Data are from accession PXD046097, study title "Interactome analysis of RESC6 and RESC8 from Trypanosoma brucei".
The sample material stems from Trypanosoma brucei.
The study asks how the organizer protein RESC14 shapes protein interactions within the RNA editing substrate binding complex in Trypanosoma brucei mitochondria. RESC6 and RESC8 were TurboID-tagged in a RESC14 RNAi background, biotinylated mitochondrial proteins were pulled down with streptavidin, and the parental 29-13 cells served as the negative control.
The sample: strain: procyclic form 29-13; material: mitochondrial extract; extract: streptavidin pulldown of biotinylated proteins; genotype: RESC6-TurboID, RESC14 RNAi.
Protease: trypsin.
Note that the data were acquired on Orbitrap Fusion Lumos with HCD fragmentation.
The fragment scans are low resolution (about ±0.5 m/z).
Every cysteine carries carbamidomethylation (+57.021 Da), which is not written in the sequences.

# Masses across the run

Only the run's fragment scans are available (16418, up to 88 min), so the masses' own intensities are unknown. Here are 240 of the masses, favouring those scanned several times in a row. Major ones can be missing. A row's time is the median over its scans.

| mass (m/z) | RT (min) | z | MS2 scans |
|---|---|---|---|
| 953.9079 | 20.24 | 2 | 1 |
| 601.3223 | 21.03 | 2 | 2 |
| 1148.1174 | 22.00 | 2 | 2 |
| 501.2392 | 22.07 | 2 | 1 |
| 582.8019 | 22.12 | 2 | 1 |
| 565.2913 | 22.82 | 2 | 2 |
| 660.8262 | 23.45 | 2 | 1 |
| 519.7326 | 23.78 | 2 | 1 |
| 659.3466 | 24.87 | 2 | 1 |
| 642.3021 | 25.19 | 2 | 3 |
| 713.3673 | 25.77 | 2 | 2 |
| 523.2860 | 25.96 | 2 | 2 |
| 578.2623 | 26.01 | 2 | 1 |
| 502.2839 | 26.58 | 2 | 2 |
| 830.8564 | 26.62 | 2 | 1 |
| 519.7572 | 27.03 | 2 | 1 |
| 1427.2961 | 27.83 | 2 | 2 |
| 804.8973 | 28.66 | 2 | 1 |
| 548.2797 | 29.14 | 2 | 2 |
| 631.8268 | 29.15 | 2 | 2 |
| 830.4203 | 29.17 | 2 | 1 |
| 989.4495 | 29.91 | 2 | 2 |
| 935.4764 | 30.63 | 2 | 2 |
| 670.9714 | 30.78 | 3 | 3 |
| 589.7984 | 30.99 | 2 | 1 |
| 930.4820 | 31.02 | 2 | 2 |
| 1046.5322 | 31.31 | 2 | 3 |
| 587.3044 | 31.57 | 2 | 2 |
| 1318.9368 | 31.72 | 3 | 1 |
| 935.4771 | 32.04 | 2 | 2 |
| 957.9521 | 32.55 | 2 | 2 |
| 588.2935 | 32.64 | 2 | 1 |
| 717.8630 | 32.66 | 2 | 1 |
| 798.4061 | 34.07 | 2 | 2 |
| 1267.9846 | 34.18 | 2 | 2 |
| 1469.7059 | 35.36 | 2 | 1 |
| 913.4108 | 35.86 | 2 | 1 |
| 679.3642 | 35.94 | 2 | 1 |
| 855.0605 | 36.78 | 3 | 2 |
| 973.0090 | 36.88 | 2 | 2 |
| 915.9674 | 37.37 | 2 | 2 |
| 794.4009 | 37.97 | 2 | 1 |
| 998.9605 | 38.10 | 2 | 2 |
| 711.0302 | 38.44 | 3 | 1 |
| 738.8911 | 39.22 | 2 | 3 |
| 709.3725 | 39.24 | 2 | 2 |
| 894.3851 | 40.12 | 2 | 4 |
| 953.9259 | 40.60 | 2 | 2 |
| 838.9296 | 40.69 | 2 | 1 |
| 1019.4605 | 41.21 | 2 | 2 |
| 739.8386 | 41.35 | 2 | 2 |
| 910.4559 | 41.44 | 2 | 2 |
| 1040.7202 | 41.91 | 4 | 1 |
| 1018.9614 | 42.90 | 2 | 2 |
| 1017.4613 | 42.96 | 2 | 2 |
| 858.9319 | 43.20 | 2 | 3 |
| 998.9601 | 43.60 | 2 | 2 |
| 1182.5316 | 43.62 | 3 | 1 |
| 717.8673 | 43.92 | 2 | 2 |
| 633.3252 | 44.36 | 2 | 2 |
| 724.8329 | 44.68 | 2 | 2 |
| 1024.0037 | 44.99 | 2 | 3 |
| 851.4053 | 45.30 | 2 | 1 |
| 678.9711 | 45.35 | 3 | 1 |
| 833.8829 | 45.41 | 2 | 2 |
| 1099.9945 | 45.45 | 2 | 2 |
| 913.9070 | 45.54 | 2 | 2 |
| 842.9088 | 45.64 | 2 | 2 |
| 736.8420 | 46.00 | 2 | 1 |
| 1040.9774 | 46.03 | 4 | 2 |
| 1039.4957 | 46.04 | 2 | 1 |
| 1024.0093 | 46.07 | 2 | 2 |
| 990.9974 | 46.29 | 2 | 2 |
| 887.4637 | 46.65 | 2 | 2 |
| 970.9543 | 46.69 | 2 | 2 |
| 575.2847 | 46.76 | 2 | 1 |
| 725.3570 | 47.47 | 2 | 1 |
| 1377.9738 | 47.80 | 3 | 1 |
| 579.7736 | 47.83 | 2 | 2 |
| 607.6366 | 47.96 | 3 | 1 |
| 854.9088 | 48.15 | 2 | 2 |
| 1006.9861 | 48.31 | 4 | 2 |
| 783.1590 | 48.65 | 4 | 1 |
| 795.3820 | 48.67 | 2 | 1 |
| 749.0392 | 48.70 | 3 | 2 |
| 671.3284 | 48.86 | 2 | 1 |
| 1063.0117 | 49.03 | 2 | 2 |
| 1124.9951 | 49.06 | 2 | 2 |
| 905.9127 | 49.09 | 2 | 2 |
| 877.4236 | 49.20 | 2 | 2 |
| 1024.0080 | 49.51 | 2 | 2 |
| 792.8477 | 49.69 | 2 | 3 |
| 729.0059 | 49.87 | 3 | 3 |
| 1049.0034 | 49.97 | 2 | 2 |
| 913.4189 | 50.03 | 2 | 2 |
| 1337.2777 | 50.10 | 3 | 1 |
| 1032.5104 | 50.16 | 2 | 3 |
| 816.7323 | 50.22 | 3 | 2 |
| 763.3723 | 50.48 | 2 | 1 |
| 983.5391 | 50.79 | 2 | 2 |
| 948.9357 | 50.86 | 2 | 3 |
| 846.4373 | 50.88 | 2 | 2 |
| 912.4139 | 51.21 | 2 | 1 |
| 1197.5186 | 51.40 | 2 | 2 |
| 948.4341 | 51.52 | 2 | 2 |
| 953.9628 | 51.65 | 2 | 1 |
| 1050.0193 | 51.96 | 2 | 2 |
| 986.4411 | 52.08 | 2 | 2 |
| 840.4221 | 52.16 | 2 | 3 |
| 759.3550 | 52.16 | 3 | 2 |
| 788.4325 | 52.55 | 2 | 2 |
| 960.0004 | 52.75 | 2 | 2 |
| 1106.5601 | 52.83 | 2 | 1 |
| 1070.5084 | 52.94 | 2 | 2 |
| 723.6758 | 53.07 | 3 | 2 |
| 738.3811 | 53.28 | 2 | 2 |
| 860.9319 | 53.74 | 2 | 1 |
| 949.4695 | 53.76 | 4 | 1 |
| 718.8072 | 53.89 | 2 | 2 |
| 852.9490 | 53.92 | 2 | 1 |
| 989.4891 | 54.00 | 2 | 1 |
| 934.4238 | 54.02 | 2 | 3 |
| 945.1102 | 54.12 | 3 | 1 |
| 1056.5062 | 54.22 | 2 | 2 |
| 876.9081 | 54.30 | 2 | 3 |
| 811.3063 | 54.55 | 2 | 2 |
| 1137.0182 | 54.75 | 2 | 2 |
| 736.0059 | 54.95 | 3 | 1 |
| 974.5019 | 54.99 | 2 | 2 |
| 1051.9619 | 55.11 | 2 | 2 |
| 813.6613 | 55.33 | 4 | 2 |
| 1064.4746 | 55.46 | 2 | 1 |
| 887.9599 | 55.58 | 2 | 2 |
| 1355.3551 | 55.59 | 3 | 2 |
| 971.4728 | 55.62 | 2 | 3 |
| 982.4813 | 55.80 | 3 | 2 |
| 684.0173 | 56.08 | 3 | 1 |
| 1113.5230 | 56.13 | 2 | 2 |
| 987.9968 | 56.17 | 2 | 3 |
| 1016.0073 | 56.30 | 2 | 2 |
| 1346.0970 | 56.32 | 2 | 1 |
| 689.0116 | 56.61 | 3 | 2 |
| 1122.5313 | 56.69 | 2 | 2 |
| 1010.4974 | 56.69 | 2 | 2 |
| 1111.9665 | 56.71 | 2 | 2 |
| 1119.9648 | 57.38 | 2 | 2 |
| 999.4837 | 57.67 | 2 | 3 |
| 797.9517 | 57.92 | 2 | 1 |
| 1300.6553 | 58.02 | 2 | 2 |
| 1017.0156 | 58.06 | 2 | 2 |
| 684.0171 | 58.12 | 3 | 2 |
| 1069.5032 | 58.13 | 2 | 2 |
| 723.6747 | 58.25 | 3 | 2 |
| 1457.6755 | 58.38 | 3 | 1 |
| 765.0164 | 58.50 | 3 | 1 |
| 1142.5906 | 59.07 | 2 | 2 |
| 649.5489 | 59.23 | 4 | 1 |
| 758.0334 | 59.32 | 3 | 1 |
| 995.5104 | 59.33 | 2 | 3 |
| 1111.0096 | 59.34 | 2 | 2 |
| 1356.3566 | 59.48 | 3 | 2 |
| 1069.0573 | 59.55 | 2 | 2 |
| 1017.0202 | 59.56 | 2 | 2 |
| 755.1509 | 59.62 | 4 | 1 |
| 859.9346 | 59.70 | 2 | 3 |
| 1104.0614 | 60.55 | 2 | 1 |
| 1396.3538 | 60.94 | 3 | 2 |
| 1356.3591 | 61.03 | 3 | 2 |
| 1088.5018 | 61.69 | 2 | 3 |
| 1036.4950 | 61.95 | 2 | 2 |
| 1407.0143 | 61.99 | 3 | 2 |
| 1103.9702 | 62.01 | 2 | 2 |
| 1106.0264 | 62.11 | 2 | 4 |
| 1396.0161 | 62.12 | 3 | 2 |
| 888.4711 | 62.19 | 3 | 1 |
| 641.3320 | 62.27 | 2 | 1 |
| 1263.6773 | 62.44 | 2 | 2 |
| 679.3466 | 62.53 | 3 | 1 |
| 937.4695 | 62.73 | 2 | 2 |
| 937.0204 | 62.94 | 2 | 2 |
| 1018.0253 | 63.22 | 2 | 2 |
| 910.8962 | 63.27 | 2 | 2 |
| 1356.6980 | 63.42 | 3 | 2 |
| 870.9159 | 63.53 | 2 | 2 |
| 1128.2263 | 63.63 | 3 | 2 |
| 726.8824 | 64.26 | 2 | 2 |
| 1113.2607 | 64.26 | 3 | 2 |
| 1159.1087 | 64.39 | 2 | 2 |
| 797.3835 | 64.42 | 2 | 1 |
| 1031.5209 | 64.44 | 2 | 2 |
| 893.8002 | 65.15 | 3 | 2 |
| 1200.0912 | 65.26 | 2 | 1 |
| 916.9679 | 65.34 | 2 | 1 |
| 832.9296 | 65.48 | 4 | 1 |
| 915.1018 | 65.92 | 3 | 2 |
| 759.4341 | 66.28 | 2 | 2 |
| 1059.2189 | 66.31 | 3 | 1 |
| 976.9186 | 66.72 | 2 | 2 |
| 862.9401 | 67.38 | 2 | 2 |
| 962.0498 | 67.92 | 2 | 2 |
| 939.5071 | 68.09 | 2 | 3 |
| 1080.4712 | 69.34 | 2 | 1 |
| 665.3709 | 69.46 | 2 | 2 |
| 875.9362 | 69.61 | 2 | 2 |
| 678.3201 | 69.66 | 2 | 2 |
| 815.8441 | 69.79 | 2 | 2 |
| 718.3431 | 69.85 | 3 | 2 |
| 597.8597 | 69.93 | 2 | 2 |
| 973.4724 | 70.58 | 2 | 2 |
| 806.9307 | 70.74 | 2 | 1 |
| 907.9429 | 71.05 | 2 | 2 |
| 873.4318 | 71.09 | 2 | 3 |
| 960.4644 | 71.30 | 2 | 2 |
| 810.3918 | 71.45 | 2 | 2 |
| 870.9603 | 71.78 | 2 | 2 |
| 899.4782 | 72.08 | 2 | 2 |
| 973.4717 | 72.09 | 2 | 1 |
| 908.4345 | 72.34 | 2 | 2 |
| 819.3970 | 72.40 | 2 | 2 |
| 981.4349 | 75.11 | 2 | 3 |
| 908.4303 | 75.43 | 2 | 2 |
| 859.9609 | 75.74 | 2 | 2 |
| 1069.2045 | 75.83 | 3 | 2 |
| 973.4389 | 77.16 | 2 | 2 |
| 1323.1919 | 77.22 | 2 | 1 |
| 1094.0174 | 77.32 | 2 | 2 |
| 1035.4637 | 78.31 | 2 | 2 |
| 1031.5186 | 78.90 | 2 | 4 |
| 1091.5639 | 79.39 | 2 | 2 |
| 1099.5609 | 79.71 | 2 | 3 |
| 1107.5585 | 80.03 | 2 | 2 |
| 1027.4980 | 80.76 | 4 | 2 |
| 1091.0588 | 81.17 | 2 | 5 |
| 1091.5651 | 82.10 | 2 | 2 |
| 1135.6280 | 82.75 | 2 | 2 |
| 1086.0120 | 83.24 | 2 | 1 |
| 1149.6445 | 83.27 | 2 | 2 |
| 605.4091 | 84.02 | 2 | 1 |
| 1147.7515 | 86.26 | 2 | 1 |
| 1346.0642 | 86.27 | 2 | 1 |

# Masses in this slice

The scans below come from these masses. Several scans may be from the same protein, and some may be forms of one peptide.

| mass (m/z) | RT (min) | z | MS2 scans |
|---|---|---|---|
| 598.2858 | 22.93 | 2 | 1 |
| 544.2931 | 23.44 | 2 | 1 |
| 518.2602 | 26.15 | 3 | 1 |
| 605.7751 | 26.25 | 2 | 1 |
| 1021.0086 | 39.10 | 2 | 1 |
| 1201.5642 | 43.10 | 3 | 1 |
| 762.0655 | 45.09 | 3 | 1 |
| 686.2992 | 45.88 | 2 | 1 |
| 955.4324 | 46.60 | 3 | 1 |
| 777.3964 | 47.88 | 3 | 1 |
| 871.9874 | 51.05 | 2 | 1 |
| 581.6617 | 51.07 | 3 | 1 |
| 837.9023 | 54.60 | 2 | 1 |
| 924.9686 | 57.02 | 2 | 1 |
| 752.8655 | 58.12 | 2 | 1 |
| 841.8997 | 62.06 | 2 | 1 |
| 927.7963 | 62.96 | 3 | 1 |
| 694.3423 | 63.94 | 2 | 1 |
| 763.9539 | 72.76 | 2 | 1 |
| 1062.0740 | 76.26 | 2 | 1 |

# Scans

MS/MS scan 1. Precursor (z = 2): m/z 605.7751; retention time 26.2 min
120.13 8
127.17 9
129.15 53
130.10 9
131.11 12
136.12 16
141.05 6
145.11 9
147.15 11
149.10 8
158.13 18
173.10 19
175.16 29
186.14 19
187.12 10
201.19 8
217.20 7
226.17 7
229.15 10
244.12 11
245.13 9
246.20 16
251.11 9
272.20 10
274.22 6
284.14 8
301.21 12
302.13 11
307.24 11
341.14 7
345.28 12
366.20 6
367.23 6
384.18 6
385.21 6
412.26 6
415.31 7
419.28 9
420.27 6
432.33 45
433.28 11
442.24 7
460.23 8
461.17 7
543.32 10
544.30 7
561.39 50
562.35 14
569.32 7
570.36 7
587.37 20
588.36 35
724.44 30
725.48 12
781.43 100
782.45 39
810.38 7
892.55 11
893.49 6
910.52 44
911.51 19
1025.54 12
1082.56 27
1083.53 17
Assignments:
- 781.43: y7
- 129.15: b2
- 561.39: y5
- 432.33: y4
- 910.52: y8
- 782.45: y7 13C
- 724.44: y6
- 175.16: y1
- 1082.56: y10
- 911.51: y8 13C
- 186.14: b3
- 158.13: a3 or y1-NH3
- 1083.53: y10 13C
- 246.20: y2
- 136.12: imm. Y
- 562.35: y5 13C
- 725.48: y6 13C
- 1025.54: y9
- 301.21: b4
- 345.28: y3
- 892.55: y8-H2O
- 433.28: y4 13C
- 543.32: y5-H2O
- 229.15: y2-NH3
- 284.14: b4-NH3
- 415.31: y4-NH3
- 412.26: b5-H2O
Possible identities:
1. GAGDEGYESVAR 0.99
Source protein: REH2 DRSM domain-containing protein (Tb03.26J7.370, Q580M1)

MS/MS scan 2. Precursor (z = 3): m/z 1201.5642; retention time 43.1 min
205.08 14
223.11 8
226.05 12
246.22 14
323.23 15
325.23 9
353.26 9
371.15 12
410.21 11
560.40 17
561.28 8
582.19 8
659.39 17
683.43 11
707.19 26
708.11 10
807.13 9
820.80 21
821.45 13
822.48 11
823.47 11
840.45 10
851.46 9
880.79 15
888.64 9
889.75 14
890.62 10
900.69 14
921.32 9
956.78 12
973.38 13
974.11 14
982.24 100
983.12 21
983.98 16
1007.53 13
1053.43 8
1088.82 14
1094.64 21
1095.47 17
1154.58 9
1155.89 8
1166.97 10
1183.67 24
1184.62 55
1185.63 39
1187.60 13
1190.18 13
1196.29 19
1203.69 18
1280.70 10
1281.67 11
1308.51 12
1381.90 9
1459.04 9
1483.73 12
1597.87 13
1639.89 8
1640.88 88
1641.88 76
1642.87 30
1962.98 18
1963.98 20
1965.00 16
Assignments: none made
Possible identities: unknown

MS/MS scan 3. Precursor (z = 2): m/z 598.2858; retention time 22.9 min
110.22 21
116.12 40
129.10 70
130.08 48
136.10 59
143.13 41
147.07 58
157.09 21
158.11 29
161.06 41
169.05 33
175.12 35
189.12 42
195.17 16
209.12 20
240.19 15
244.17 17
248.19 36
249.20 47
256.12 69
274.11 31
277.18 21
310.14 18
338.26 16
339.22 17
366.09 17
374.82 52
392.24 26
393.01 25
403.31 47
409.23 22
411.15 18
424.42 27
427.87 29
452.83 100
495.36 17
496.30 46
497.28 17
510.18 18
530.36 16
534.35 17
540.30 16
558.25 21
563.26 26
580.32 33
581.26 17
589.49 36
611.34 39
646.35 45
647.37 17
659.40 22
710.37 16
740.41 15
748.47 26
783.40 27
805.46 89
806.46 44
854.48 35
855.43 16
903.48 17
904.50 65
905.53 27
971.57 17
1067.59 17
Assignments:
- 452.83: y8(2+)
- 805.46: y7
- 129.10: b2
- 904.50: y8
- 136.10: imm. Y
- 403.31: y7(2+)
- 806.46: y7 13C
- 175.12: y1
- 274.11: b3-H2O
- 158.11: y1-NH3
- 905.53: y8 13C
- 157.09: y1-H2O
- 534.35: y9(2+)
- 1067.59: y9
Possible identities:
1. AGYVTDDLGER 0.75
2. something else 0.25

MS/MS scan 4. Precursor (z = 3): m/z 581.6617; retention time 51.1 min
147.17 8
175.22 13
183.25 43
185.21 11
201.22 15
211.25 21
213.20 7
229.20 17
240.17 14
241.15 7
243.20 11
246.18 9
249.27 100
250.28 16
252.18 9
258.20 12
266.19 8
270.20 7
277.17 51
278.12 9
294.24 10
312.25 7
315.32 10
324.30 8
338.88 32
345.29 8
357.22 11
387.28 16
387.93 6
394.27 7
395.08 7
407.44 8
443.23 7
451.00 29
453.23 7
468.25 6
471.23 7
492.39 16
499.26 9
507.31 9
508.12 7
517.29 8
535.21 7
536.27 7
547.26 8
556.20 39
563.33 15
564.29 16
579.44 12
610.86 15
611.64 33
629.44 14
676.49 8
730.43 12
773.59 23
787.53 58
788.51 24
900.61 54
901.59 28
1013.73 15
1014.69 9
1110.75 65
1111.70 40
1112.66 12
Assignments:
- 249.27: a2
- 1110.75: y10
- 787.53: y7
- 900.61: y8
- 277.17: b2
- 1111.70: y10 13C
- 556.20: y10(2+)
- 338.88: y9(3+)
- 451.00: y8(2+)
- 901.59: y8 13C
- 788.51: y7 13C
- 229.20: y2-NH3
- 492.39: y4
- 1013.73: y9 or b9
- 629.44: y5
- 175.22: y1
- 730.43: b6 or y6
- 315.32: y5(2+)
- 246.18: y2
- 507.31: y9(2+) or b9(2+)
- 345.29: y3
- 394.27: y7(2+)
Possible identities:
1. YLVEQPILGTHFVAR 0.99
Source protein: REH2 DRSM domain-containing protein (Tb03.26J7.370, Q580M1)

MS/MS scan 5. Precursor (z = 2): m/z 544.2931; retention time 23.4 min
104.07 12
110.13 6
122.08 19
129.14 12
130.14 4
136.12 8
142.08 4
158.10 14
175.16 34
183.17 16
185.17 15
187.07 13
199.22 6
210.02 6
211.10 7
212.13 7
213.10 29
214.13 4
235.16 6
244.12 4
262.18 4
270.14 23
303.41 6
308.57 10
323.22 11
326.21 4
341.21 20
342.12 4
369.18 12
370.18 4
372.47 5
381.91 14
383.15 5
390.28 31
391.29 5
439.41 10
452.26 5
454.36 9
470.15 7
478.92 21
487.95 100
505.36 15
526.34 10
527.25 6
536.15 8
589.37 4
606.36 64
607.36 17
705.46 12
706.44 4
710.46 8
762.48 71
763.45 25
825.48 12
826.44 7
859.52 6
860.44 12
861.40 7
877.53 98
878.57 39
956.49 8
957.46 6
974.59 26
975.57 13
Assignments:
- 487.95: y9(2+)
- 877.53: y8
- 762.48: y7
- 606.36: y5
- 878.57: y8 13C
- 175.16: y1
- 390.28: y3
- 974.59: y9
- 763.45: y7 13C
- 478.92: y9-H2O(2+)
- 607.36: y5 13C
- 183.17: a2
- 505.36: y4
- 158.10: y1-NH3
- 381.91: y7(2+)
- 975.57: y9 13C
- 705.46: y6
- 860.44: y8-NH3
- 439.41: y8(2+)
- 454.36: a5
- 956.49: y9-H2O
- 211.10: b2
- 861.40: y8-NH3 13C
- 859.52: y8-H2O
- 303.41: y2
- 391.29: y3 13C
- 326.21: b3
- 589.37: y5-NH3
- 706.44: y6 13C
Possible identities:
1. LPDGVTDSKR 0.99
Source protein: REH2 DRSM domain-containing protein (Tb03.26J7.370, Q580M1)

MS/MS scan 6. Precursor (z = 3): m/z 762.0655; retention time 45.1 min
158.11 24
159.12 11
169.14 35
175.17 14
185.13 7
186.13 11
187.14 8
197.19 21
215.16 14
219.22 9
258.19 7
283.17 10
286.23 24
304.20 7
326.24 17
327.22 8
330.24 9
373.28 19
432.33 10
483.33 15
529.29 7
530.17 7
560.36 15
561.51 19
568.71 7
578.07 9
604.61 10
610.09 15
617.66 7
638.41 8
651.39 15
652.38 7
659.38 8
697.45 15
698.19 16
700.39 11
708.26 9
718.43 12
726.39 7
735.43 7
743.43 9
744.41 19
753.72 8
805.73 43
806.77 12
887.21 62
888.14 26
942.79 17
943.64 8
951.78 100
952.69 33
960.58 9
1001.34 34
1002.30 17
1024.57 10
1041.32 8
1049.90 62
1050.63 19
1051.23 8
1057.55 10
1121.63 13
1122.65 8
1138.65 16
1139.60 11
Assignments:
- 951.78: y18(2+)
- 887.21: y17(2+)
- 1049.90: y20(2+)
- 805.73: y16(2+)
- 169.14: b2-NH3
- 1001.34: y19(2+)
- 158.11: a2 or y1-NH3
- 744.41: b7-NH3
- 697.45: y14(2+)
- 610.09: b12(2+)
- 175.17: y1
- 186.13: b2
- 700.39: y20(3+)
- 604.61: y12(2+)
- 283.17: b3
- 743.43: b7-H2O
- 638.41: y5
- 735.43: y6
- 568.71: y11(2+)
Possible identities:
1. NAPVEYSESVAAATASPPPLRR at M+1 0.99
Source protein: RNA editing associated helicase 2 (REH2, Q581T1)

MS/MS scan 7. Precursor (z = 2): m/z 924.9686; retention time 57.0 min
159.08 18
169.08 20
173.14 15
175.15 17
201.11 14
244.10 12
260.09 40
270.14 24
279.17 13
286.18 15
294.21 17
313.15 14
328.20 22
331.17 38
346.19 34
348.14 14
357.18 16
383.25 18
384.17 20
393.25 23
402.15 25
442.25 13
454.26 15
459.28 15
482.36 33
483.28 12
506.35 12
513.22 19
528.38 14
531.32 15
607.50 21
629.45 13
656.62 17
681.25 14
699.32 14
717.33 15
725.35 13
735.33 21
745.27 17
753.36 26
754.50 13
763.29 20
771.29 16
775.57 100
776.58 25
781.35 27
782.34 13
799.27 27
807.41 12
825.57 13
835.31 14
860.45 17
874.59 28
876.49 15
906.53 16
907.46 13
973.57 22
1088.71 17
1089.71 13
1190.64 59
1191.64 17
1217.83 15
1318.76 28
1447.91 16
Assignments:
- 775.57: y7
- 260.09: b3
- 331.17: b4
- 1318.76: y12
- 874.59: y8
- 776.58: y7 13C
- 402.15: b5
- 393.25: y3
- 973.57: y9
- 607.50: y5
- 384.17: b5-H2O
- 513.22: b6-H2O
- 1088.71: y10
- 294.21: y2
- 1447.91: y13
- 1217.83: y11
- 531.32: b6
- 876.49: b9
- 313.15: b4-H2O
- 1089.71: y10 13C
- 506.35: y4
Possible identities:
1. SGDAAETEDVVPATIVFK 0.99
Source protein: Uncharacterized protein (Tb10.70.1030, Q38B16)

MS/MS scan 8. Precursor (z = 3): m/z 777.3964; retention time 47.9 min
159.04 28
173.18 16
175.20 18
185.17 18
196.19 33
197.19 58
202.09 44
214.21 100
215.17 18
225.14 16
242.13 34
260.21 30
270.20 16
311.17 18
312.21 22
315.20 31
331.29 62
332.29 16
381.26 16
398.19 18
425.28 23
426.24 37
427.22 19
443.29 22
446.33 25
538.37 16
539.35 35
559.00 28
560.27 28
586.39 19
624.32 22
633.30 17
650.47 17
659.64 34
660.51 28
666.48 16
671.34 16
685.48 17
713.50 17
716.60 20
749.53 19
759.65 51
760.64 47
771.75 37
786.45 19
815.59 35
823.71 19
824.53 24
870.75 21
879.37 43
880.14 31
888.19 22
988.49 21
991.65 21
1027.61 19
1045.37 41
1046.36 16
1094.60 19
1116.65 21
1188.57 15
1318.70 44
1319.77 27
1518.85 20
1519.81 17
Assignments:
- 214.21: a2
- 331.29: y3
- 759.65: y14(2+)
- 1318.70: y12
- 1045.37: y19(2+) or y9
- 426.24: b4-NH3
- 539.35: b5-NH3
- 659.64: y12(2+)
- 242.13: b2
- 260.21: y2
- 559.00: y10(2+)
- 1319.77: y12 13C
- 446.33: y4
- 425.28: b4-H2O
- 888.19: y16(2+)
- 443.29: b4
- 312.21: b3-NH3
- 991.65: b18-H2O(2+)
- 1116.65: y10
- 716.60: y13(2+)
- 1518.85: y14
- 311.17: b3-H2O
- 1519.81: y14 13C
- 225.14: b2-NH3
- 538.37: b5-H2O
- 666.48: b6-H2O
Possible identities:
1. QISNLQQSISDAEQRGEN[+0.9840]ALK 0.85
2. something else 0.15
Source protein: Keratin, type II cytoskeletal 1 (KRT1, P04264, Homo sapiens) (or a close relative), a common contaminant

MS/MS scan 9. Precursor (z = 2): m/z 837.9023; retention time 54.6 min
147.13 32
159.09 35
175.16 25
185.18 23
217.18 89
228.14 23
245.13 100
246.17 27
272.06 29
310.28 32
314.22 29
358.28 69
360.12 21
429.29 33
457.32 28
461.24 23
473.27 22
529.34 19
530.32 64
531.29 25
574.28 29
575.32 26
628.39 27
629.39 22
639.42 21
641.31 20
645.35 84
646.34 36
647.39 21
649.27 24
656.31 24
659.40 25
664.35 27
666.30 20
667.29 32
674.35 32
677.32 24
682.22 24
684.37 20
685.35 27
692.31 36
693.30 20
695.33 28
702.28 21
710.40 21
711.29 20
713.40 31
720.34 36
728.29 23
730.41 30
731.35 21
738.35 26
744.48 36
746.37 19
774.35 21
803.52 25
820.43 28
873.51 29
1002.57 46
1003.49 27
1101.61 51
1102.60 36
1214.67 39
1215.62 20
Assignments:
- 217.18: b2
- 645.35: y5
- 530.32: y4
- 1101.61: y9
- 1002.57: y8
- 1214.67: y10
- 646.34: y5 13C
- 1102.60: y9 13C
- 744.48: y6
- 147.13: y1
- 310.28: y2
- 574.28: b5
- 873.51: y7
- 314.22: b3
- 628.39: y5-NH3
- 1003.49: y8 13C
- 531.29: y4 13C
- 461.24: b4
- 473.27: y3
- 1215.62: y10 13C
Possible identities:
1. TDPFLVEEVN[+0.9840]GYYK 0.95
Source protein: RNA editing associated helicase 2 (REH2, Q581T1)

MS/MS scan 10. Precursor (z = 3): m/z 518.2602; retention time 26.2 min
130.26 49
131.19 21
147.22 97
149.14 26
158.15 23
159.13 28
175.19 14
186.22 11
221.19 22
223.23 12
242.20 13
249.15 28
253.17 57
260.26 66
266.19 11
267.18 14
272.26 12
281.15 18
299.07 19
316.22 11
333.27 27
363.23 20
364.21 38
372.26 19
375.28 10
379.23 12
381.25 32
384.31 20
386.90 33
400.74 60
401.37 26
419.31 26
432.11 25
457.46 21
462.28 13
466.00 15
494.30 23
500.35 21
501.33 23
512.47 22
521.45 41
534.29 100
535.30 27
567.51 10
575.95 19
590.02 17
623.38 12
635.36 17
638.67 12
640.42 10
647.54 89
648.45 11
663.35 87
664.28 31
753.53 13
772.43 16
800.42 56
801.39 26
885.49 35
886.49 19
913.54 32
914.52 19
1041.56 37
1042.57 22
Assignments:
- 534.29: b4
- 147.22: y1
- 647.54: b10(2+)
- 663.35: b5
- 260.26: y2
- 400.74: b6(2+)
- 800.42: b6
- 521.45: b8(2+)
- 1041.56: b8
- 913.54: b7
- 664.28: b5 13C
- 535.30: b4 13C
- 801.39: b6 13C
- 419.31: b3
- 1042.57: b8 13C
- 457.46: b7(2+)
- 914.52: b7 13C
- 590.02: b9(2+)
- 635.36: a5
- 753.53: y6
- 623.38: y5-NH3
- 379.23: y9(3+)
- 640.42: y5
- 375.28: y3
Possible identities:
1. RFDDEHIQHDIK 0.99
Source protein: Heat shock 70 kDa protein, mitochondrial, putative (Tb06.4F7.750, Q585X3)

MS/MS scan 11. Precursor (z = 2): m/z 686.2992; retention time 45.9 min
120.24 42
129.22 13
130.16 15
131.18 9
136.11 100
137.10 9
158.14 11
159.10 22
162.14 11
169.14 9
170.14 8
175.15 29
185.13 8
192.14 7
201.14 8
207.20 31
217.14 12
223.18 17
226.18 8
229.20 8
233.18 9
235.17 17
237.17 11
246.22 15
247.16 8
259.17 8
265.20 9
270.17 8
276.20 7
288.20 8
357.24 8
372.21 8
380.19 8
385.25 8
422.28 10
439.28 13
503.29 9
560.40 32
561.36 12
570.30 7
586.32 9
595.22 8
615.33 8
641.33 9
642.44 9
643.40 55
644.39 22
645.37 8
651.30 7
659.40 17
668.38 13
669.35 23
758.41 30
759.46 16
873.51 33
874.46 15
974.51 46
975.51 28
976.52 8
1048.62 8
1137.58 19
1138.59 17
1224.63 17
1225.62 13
Assignments:
- 136.11: imm. Y
- 643.40: y5
- 974.51: y8
- 873.51: y7
- 560.40: y9-H2O(2+)
- 207.20: a2
- 758.41: y6
- 175.15: y1
- 975.51: y8 13C
- 644.39: y5 13C
- 1137.58: y9
- 1224.63: y10
- 1138.59: y9 13C
- 235.17: b2
- 759.46: y6 13C
- 874.46: y7 13C
- 439.28: y3
- 1225.62: y10 13C
- 217.14: b2-H2O
- 158.14: y1-NH3
- 422.28: y3-NH3
- 586.32: y4
- 380.19: b3-H2O
- 259.17: y2-NH3
- 276.20: y2
Possible identities:
1. FSYTDDGFYTR 0.99
Source protein: 60Kd inner membrane protein (Tb09.211.1580, Q38DZ8)

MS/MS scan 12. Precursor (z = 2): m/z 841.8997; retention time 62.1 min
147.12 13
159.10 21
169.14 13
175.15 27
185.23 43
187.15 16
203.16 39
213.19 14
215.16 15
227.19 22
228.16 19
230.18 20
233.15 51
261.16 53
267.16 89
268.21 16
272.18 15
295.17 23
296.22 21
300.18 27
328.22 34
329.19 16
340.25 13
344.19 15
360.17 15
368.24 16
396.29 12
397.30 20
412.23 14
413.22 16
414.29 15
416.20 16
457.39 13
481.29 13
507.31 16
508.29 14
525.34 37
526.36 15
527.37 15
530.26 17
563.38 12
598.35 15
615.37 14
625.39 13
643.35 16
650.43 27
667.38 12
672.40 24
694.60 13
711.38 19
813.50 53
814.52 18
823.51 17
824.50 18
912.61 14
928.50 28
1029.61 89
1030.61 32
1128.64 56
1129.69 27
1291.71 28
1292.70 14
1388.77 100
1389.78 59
Assignments:
- 1388.77: y12
- 267.16: a2
- 1029.61: y9
- 1389.78: y12 13C
- 1128.64: y10
- 813.50: y7
- 1030.61: y9 13C
- 928.50: y8
- 1291.71: y11
- 175.15: y1
- 650.43: y6
- 1129.69: y10 13C
- 295.17: b2
- 814.52: y7 13C
- 527.37: a4
- 1292.70: y11 13C
- 563.38: y5
Possible identities:
1. M[+15.9949]FPYVTDYSGFAIR 0.99
Source protein: Fatty acid elongase 2 (ELO2, Q57UP7)

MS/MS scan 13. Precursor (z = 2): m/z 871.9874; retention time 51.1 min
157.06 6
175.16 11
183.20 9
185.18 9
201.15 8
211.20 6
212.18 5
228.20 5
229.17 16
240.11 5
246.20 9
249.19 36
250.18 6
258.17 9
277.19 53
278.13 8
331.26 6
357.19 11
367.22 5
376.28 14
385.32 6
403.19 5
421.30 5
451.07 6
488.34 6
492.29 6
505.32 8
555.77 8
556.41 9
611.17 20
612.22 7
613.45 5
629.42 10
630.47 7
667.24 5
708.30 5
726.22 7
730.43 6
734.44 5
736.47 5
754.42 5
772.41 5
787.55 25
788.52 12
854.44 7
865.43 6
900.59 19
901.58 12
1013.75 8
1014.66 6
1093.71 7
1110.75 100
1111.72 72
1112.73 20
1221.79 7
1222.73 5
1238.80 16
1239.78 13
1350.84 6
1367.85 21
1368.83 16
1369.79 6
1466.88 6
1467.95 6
Same neutral mass as scan 4, in a different charge state and at about the same time. The peaks in common include scan 4's b2, y1, y2, y4, y5, y7, y8 and y10.
Assignments:
- 1110.75: y10
- 1111.72: y10 13C
- 277.19: b2
- 249.19: a2
- 787.55: y7
- 1367.85: y12
- 900.59: y8
- 1368.83: y12 13C
- 1238.80: y11
- 229.17: y2-NH3
- 376.28: b3
- 1239.78: y11 13C
- 788.52: y7 13C
- 901.58: y8 13C
- 175.16: y1
- 629.42: y5
- 246.20: y2
- 505.32: b4
- 1013.75: y9
- 1221.79: y11-NH3
- 1093.71: y10-NH3
- 1467.95: y13 13C
- 1350.84: y12-NH3
- 492.29: y4
- 1466.88: y13
- 1014.66: y9 13C
- 488.34: b4-NH3
- 385.32: y7-H2O(2+)
- 1222.73: y11-NH3 13C
- 228.20: y2-H2O
Possible identities:
1. YLVEQPILGTHFVAR 0.99
Source protein: REH2 DRSM domain-containing protein (Tb03.26J7.370, Q580M1)

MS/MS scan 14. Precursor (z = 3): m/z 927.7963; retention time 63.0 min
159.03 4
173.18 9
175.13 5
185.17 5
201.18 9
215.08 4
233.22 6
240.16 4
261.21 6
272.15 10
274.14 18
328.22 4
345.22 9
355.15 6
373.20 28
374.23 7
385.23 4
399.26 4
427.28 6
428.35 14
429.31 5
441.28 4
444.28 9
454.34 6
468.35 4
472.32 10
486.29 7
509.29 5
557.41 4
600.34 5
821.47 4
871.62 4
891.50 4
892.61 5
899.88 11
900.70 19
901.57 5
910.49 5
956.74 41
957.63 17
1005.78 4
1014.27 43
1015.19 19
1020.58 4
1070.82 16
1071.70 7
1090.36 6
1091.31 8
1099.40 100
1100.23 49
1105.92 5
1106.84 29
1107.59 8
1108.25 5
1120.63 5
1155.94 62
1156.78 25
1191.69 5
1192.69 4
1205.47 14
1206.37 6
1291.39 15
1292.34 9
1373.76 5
Assignments:
- 1099.40: y20(2+)
- 1155.94: y21(2+)
- 1014.27: y18(2+)
- 956.74: y17(2+)
- 373.20: b4
- 1070.82: y19(2+)
- 1291.39: y24(2+)
- 428.35: y3
- 1205.47: y22(2+)
- 899.88: y16(2+)
- 272.15: y2
- 472.32: b5
- 201.18: b2
- 173.18: a2
- 444.28: a5
- 345.22: a4
- 374.23: b4 13C
- 454.34: b5-H2O
- 355.15: b4-H2O
- 175.13: y1
- 600.34: y5
- 429.31: y3 13C
- 871.62: y15(2+)
- 557.41: a6
- 240.16: b3-H2O
Possible identities:
1. VTGDVIGIDLGTTYSCVAVMEGDRPR 0.99
Source protein: Heat shock 70 kDa protein, mitochondrial, putative (Tb06.4F7.750, Q585X3)

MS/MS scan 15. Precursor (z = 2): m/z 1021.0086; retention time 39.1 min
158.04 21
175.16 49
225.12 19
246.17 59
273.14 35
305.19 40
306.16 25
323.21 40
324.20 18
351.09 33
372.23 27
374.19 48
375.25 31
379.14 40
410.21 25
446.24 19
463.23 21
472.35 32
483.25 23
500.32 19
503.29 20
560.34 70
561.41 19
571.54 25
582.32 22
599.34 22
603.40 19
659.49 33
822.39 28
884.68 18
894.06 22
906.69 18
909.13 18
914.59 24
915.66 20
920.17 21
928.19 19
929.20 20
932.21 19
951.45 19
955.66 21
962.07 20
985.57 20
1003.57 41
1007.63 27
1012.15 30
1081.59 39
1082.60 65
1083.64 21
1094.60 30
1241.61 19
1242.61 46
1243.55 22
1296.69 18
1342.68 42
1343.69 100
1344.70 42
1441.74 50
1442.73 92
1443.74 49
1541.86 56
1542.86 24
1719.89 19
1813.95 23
Assignments:
- 1441.74: y12
- 175.16: y1
- 374.19: y3
- 1342.68: y11
- 1081.59: y9
- 571.54: a6
- 483.25: b5-NH3
- 582.32: b6-NH3
- 599.34: b6
- 500.32: b5
- 603.40: y5
- 1241.61: y10
- 1719.89: b16-H2O
Possible identities:
1. KVSNAVVTCPAYFNDAQR at M+1 0.85
2. something else 0.15
Source protein: Heat shock 70 kDa protein, mitochondrial, putative (Tb06.4F7.750, Q585X3)

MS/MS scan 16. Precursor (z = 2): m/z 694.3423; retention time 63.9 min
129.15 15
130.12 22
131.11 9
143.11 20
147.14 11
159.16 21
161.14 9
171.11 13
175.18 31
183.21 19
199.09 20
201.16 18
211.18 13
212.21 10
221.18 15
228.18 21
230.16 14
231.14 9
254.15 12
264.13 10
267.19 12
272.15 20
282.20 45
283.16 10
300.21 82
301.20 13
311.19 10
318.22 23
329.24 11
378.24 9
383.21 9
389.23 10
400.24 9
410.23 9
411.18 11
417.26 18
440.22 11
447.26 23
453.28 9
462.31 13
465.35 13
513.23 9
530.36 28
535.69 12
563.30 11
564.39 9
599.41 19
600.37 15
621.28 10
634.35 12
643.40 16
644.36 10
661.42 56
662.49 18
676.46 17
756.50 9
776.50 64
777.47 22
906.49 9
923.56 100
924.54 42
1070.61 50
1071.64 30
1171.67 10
Assignments:
- 923.56: y7
- 300.21: b3-H2O
- 776.50: y6
- 661.42: y5
- 1070.61: y8
- 924.54: y7 13C
- 175.18: y1
- 1071.64: y8 13C
- 530.36: y4
- 447.26: b4-H2O
- 318.22: b3
- 777.47: y6 13C
- 130.12: b1
- 199.09: b2-H2O
- 417.26: y3
- 662.49: y5 13C
- 462.31: y7(2+)
- 465.35: b4
- 1171.67: y9
- 906.49: y7-NH3
Possible identities:
1. [+42.0106]-SSTFFDMLNKR 0.99
Source protein: Orotidine 5'-phosphate decarboxylase (Tb05.6E7.750, Q57U85)

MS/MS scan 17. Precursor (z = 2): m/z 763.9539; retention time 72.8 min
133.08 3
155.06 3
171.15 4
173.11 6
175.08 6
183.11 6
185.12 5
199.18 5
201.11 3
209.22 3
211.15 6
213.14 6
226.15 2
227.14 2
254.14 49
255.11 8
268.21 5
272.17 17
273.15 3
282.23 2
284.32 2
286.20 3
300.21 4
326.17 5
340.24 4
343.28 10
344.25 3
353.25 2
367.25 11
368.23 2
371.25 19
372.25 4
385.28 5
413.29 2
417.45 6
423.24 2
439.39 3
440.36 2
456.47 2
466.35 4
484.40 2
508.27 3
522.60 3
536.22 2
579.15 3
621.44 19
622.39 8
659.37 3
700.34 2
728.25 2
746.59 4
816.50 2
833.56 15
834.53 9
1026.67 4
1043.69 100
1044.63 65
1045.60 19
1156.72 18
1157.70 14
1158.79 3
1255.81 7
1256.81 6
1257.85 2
Assignments:
- 1043.69: y9
- 1044.63: y9 13C
- 254.14: b3-H2O
- 371.25: b4
- 621.44: y5
- 1156.72: y10
- 272.17: b3
- 833.56: y7
- 1157.70: y10 13C
- 343.28: a4
- 834.53: y7 13C
- 622.39: y5 13C
- 1255.81: y11
- 173.11: b2
- 417.45: y7(2+)
- 1256.81: y11 13C
- 175.08: y1
- 1026.67: y9-NH3
- 372.25: b4 13C
- 466.35: b5-H2O
- 155.06: b2-H2O
- 508.27: y4
- 484.40: b5
- 353.25: b4-H2O
- 816.50: y7-NH3
Possible identities:
1. ATVVLPLPDLYGIR 0.99
Source protein: RNA editing associated helicase 2 (REH2, Q581T1)

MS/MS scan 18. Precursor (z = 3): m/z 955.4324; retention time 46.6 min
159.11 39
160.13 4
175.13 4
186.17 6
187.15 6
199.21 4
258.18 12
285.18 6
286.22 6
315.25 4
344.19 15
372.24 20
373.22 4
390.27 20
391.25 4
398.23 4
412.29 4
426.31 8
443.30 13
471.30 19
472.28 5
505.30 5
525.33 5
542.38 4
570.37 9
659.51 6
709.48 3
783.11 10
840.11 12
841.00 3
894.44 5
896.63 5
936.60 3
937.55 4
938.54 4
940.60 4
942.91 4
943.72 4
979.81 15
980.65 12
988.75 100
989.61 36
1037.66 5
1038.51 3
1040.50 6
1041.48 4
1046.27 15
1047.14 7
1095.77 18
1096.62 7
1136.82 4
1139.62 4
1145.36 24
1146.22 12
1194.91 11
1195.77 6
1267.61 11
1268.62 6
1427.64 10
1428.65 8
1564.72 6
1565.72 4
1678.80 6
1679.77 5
Assignments: none made
Possible identities: unknown

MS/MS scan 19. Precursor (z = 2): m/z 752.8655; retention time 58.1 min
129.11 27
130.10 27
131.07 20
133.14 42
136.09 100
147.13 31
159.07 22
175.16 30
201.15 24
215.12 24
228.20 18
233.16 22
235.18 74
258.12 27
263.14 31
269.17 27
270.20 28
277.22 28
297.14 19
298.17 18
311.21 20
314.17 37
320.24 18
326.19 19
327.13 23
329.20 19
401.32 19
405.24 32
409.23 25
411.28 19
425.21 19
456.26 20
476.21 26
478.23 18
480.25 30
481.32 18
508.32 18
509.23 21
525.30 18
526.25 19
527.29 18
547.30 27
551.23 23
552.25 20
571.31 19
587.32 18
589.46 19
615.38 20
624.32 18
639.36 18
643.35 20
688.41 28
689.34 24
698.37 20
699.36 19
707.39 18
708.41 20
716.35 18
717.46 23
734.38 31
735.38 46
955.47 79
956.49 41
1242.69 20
Assignments:
- 136.09: imm. Y
- 955.47: y8
- 235.18: a2
- 956.49: y8 13C
- 147.13: y1
- 263.14: b2
- 480.25: y4
- 130.10: y1-NH3
- 129.11: y1-H2O
- 409.23: y3
- 551.23: y5
- 1242.69: y11
- 698.37: y6
- 478.23: y8(2+)
Possible identities:
1. VYSSLPCFAAFDK 0.99
Source protein: REH2 DRSM domain-containing protein (Tb03.26J7.370, Q580M1)

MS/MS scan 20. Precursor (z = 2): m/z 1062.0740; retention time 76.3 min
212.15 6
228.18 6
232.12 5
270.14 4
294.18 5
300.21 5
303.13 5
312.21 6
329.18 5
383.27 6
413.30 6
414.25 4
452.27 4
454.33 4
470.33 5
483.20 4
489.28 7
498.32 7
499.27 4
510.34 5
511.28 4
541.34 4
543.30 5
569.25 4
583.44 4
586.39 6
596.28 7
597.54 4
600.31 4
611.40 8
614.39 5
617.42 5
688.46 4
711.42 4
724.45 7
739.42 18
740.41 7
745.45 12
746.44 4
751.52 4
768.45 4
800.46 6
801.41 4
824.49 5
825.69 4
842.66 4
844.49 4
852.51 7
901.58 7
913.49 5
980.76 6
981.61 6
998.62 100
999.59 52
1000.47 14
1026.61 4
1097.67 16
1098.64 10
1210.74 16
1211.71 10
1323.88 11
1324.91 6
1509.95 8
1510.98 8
Assignments:
- 998.62: y11
- 999.59: y11 13C
- 1210.74: y13
- 1097.67: y12
- 745.45: y8
- 1323.88: y14
- 1211.71: y13 13C
- 1098.64: y12 13C
- 1510.98: y15 13C
- 1509.95: y15
- 489.28: y5
- 901.58: y10
- 596.28: b6-H2O
- 800.46: b7
- 981.61: y11-NH3
- 1324.91: y14 13C
- 586.39: a6
- 913.49: b8
- 303.13: b3
- 232.12: b2
- 614.39: b6
- 617.42: y6
- 600.31: y6-NH3
- 688.46: y7
- 844.49: y9
- 1026.61: b9
- 746.44: y8 13C
- 483.20: b5-H2O
- 801.41: b7 13C
Possible identities:
1. ACAPTLWILVPGVGAQGGDLK 0.99
Source protein: Orotidine 5'-phosphate decarboxylase (Tb05.6E7.750, Q57U85)

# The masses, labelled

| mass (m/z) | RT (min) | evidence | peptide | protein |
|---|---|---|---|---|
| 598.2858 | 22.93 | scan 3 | AGYVTDDLGER (uncertain) | - |
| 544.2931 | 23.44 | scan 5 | LPDGVTDSKR | Tb03.26J7.370 |
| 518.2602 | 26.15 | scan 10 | RFDDEHIQHDIK | Tb06.4F7.750 |
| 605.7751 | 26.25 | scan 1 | GAGDEGYESVAR | Tb03.26J7.370 |
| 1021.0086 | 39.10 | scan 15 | KVSNAVVTCPAYFNDAQR at M+1 | Tb06.4F7.750 |
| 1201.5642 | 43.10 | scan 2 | unknown | - |
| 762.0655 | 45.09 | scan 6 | NAPVEYSESVAAATASPPPLRR at M+1 | REH2 |
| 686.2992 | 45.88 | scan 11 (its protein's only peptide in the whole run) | FSYTDDGFYTR | 60Kd inner membrane protein (Q38DZ8) (rests on one peptide) |
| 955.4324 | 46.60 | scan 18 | unknown | - |
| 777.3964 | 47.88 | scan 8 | QISNLQQSISDAEQRGEN[+0.9840]ALK | KRT1 of Homo sapiens (or a close relative), a contaminant |
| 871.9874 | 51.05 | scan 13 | YLVEQPILGTHFVAR | Tb03.26J7.370 |
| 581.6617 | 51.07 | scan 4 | YLVEQPILGTHFVAR | Tb03.26J7.370 |
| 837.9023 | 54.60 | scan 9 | TDPFLVEEVN[+0.9840]GYYK | REH2 |
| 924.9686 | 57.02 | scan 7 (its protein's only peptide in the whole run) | SGDAAETEDVVPATIVFK | Uncharacterized protein (Q38B16) (rests on one peptide) |
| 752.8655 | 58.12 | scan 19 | VYSSLPCFAAFDK | Tb03.26J7.370 |
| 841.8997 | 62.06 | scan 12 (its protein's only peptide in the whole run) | M[+15.9949]FPYVTDYSGFAIR | ELO2 (rests on one peptide) |
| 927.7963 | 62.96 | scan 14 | VTGDVIGIDLGTTYSCVAVMEGDRPR | Tb06.4F7.750 |
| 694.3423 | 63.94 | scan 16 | [+42.0106]-SSTFFDMLNKR | Tb05.6E7.750 |
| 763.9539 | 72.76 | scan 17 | ATVVLPLPDLYGIR | REH2 |
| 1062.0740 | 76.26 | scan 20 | ACAPTLWILVPGVGAQGGDLK | Tb05.6E7.750 |

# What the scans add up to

- Scans 1, 4, 5, 13 and 19: 4 peptides of REH2 DRSM domain-containing protein (Tb03.26J7.370, Q580M1). These scans cover residues 1173-1199, 1216-1225 and 1686-1698 of its 1809 residues.
- Scans 6, 9 and 17: 3 peptides of RNA editing associated helicase 2 (REH2, Q581T1). These scans cover residues 430-457 and 746-767 of its 2167 residues.
- Scans 10, 14 and 15: 3 peptides of Heat shock 70 kDa protein, mitochondrial, putative (Tb06.4F7.750, Q585X3). These scans cover residues 25-50, 100-111 and 159-176 of its 657 residues.
- Scans 16 and 20: 2 peptides of Orotidine 5'-phosphate decarboxylase (Tb05.6E7.750, Q57U85). These scans cover residues 2-12 and 191-211 of its 458 residues.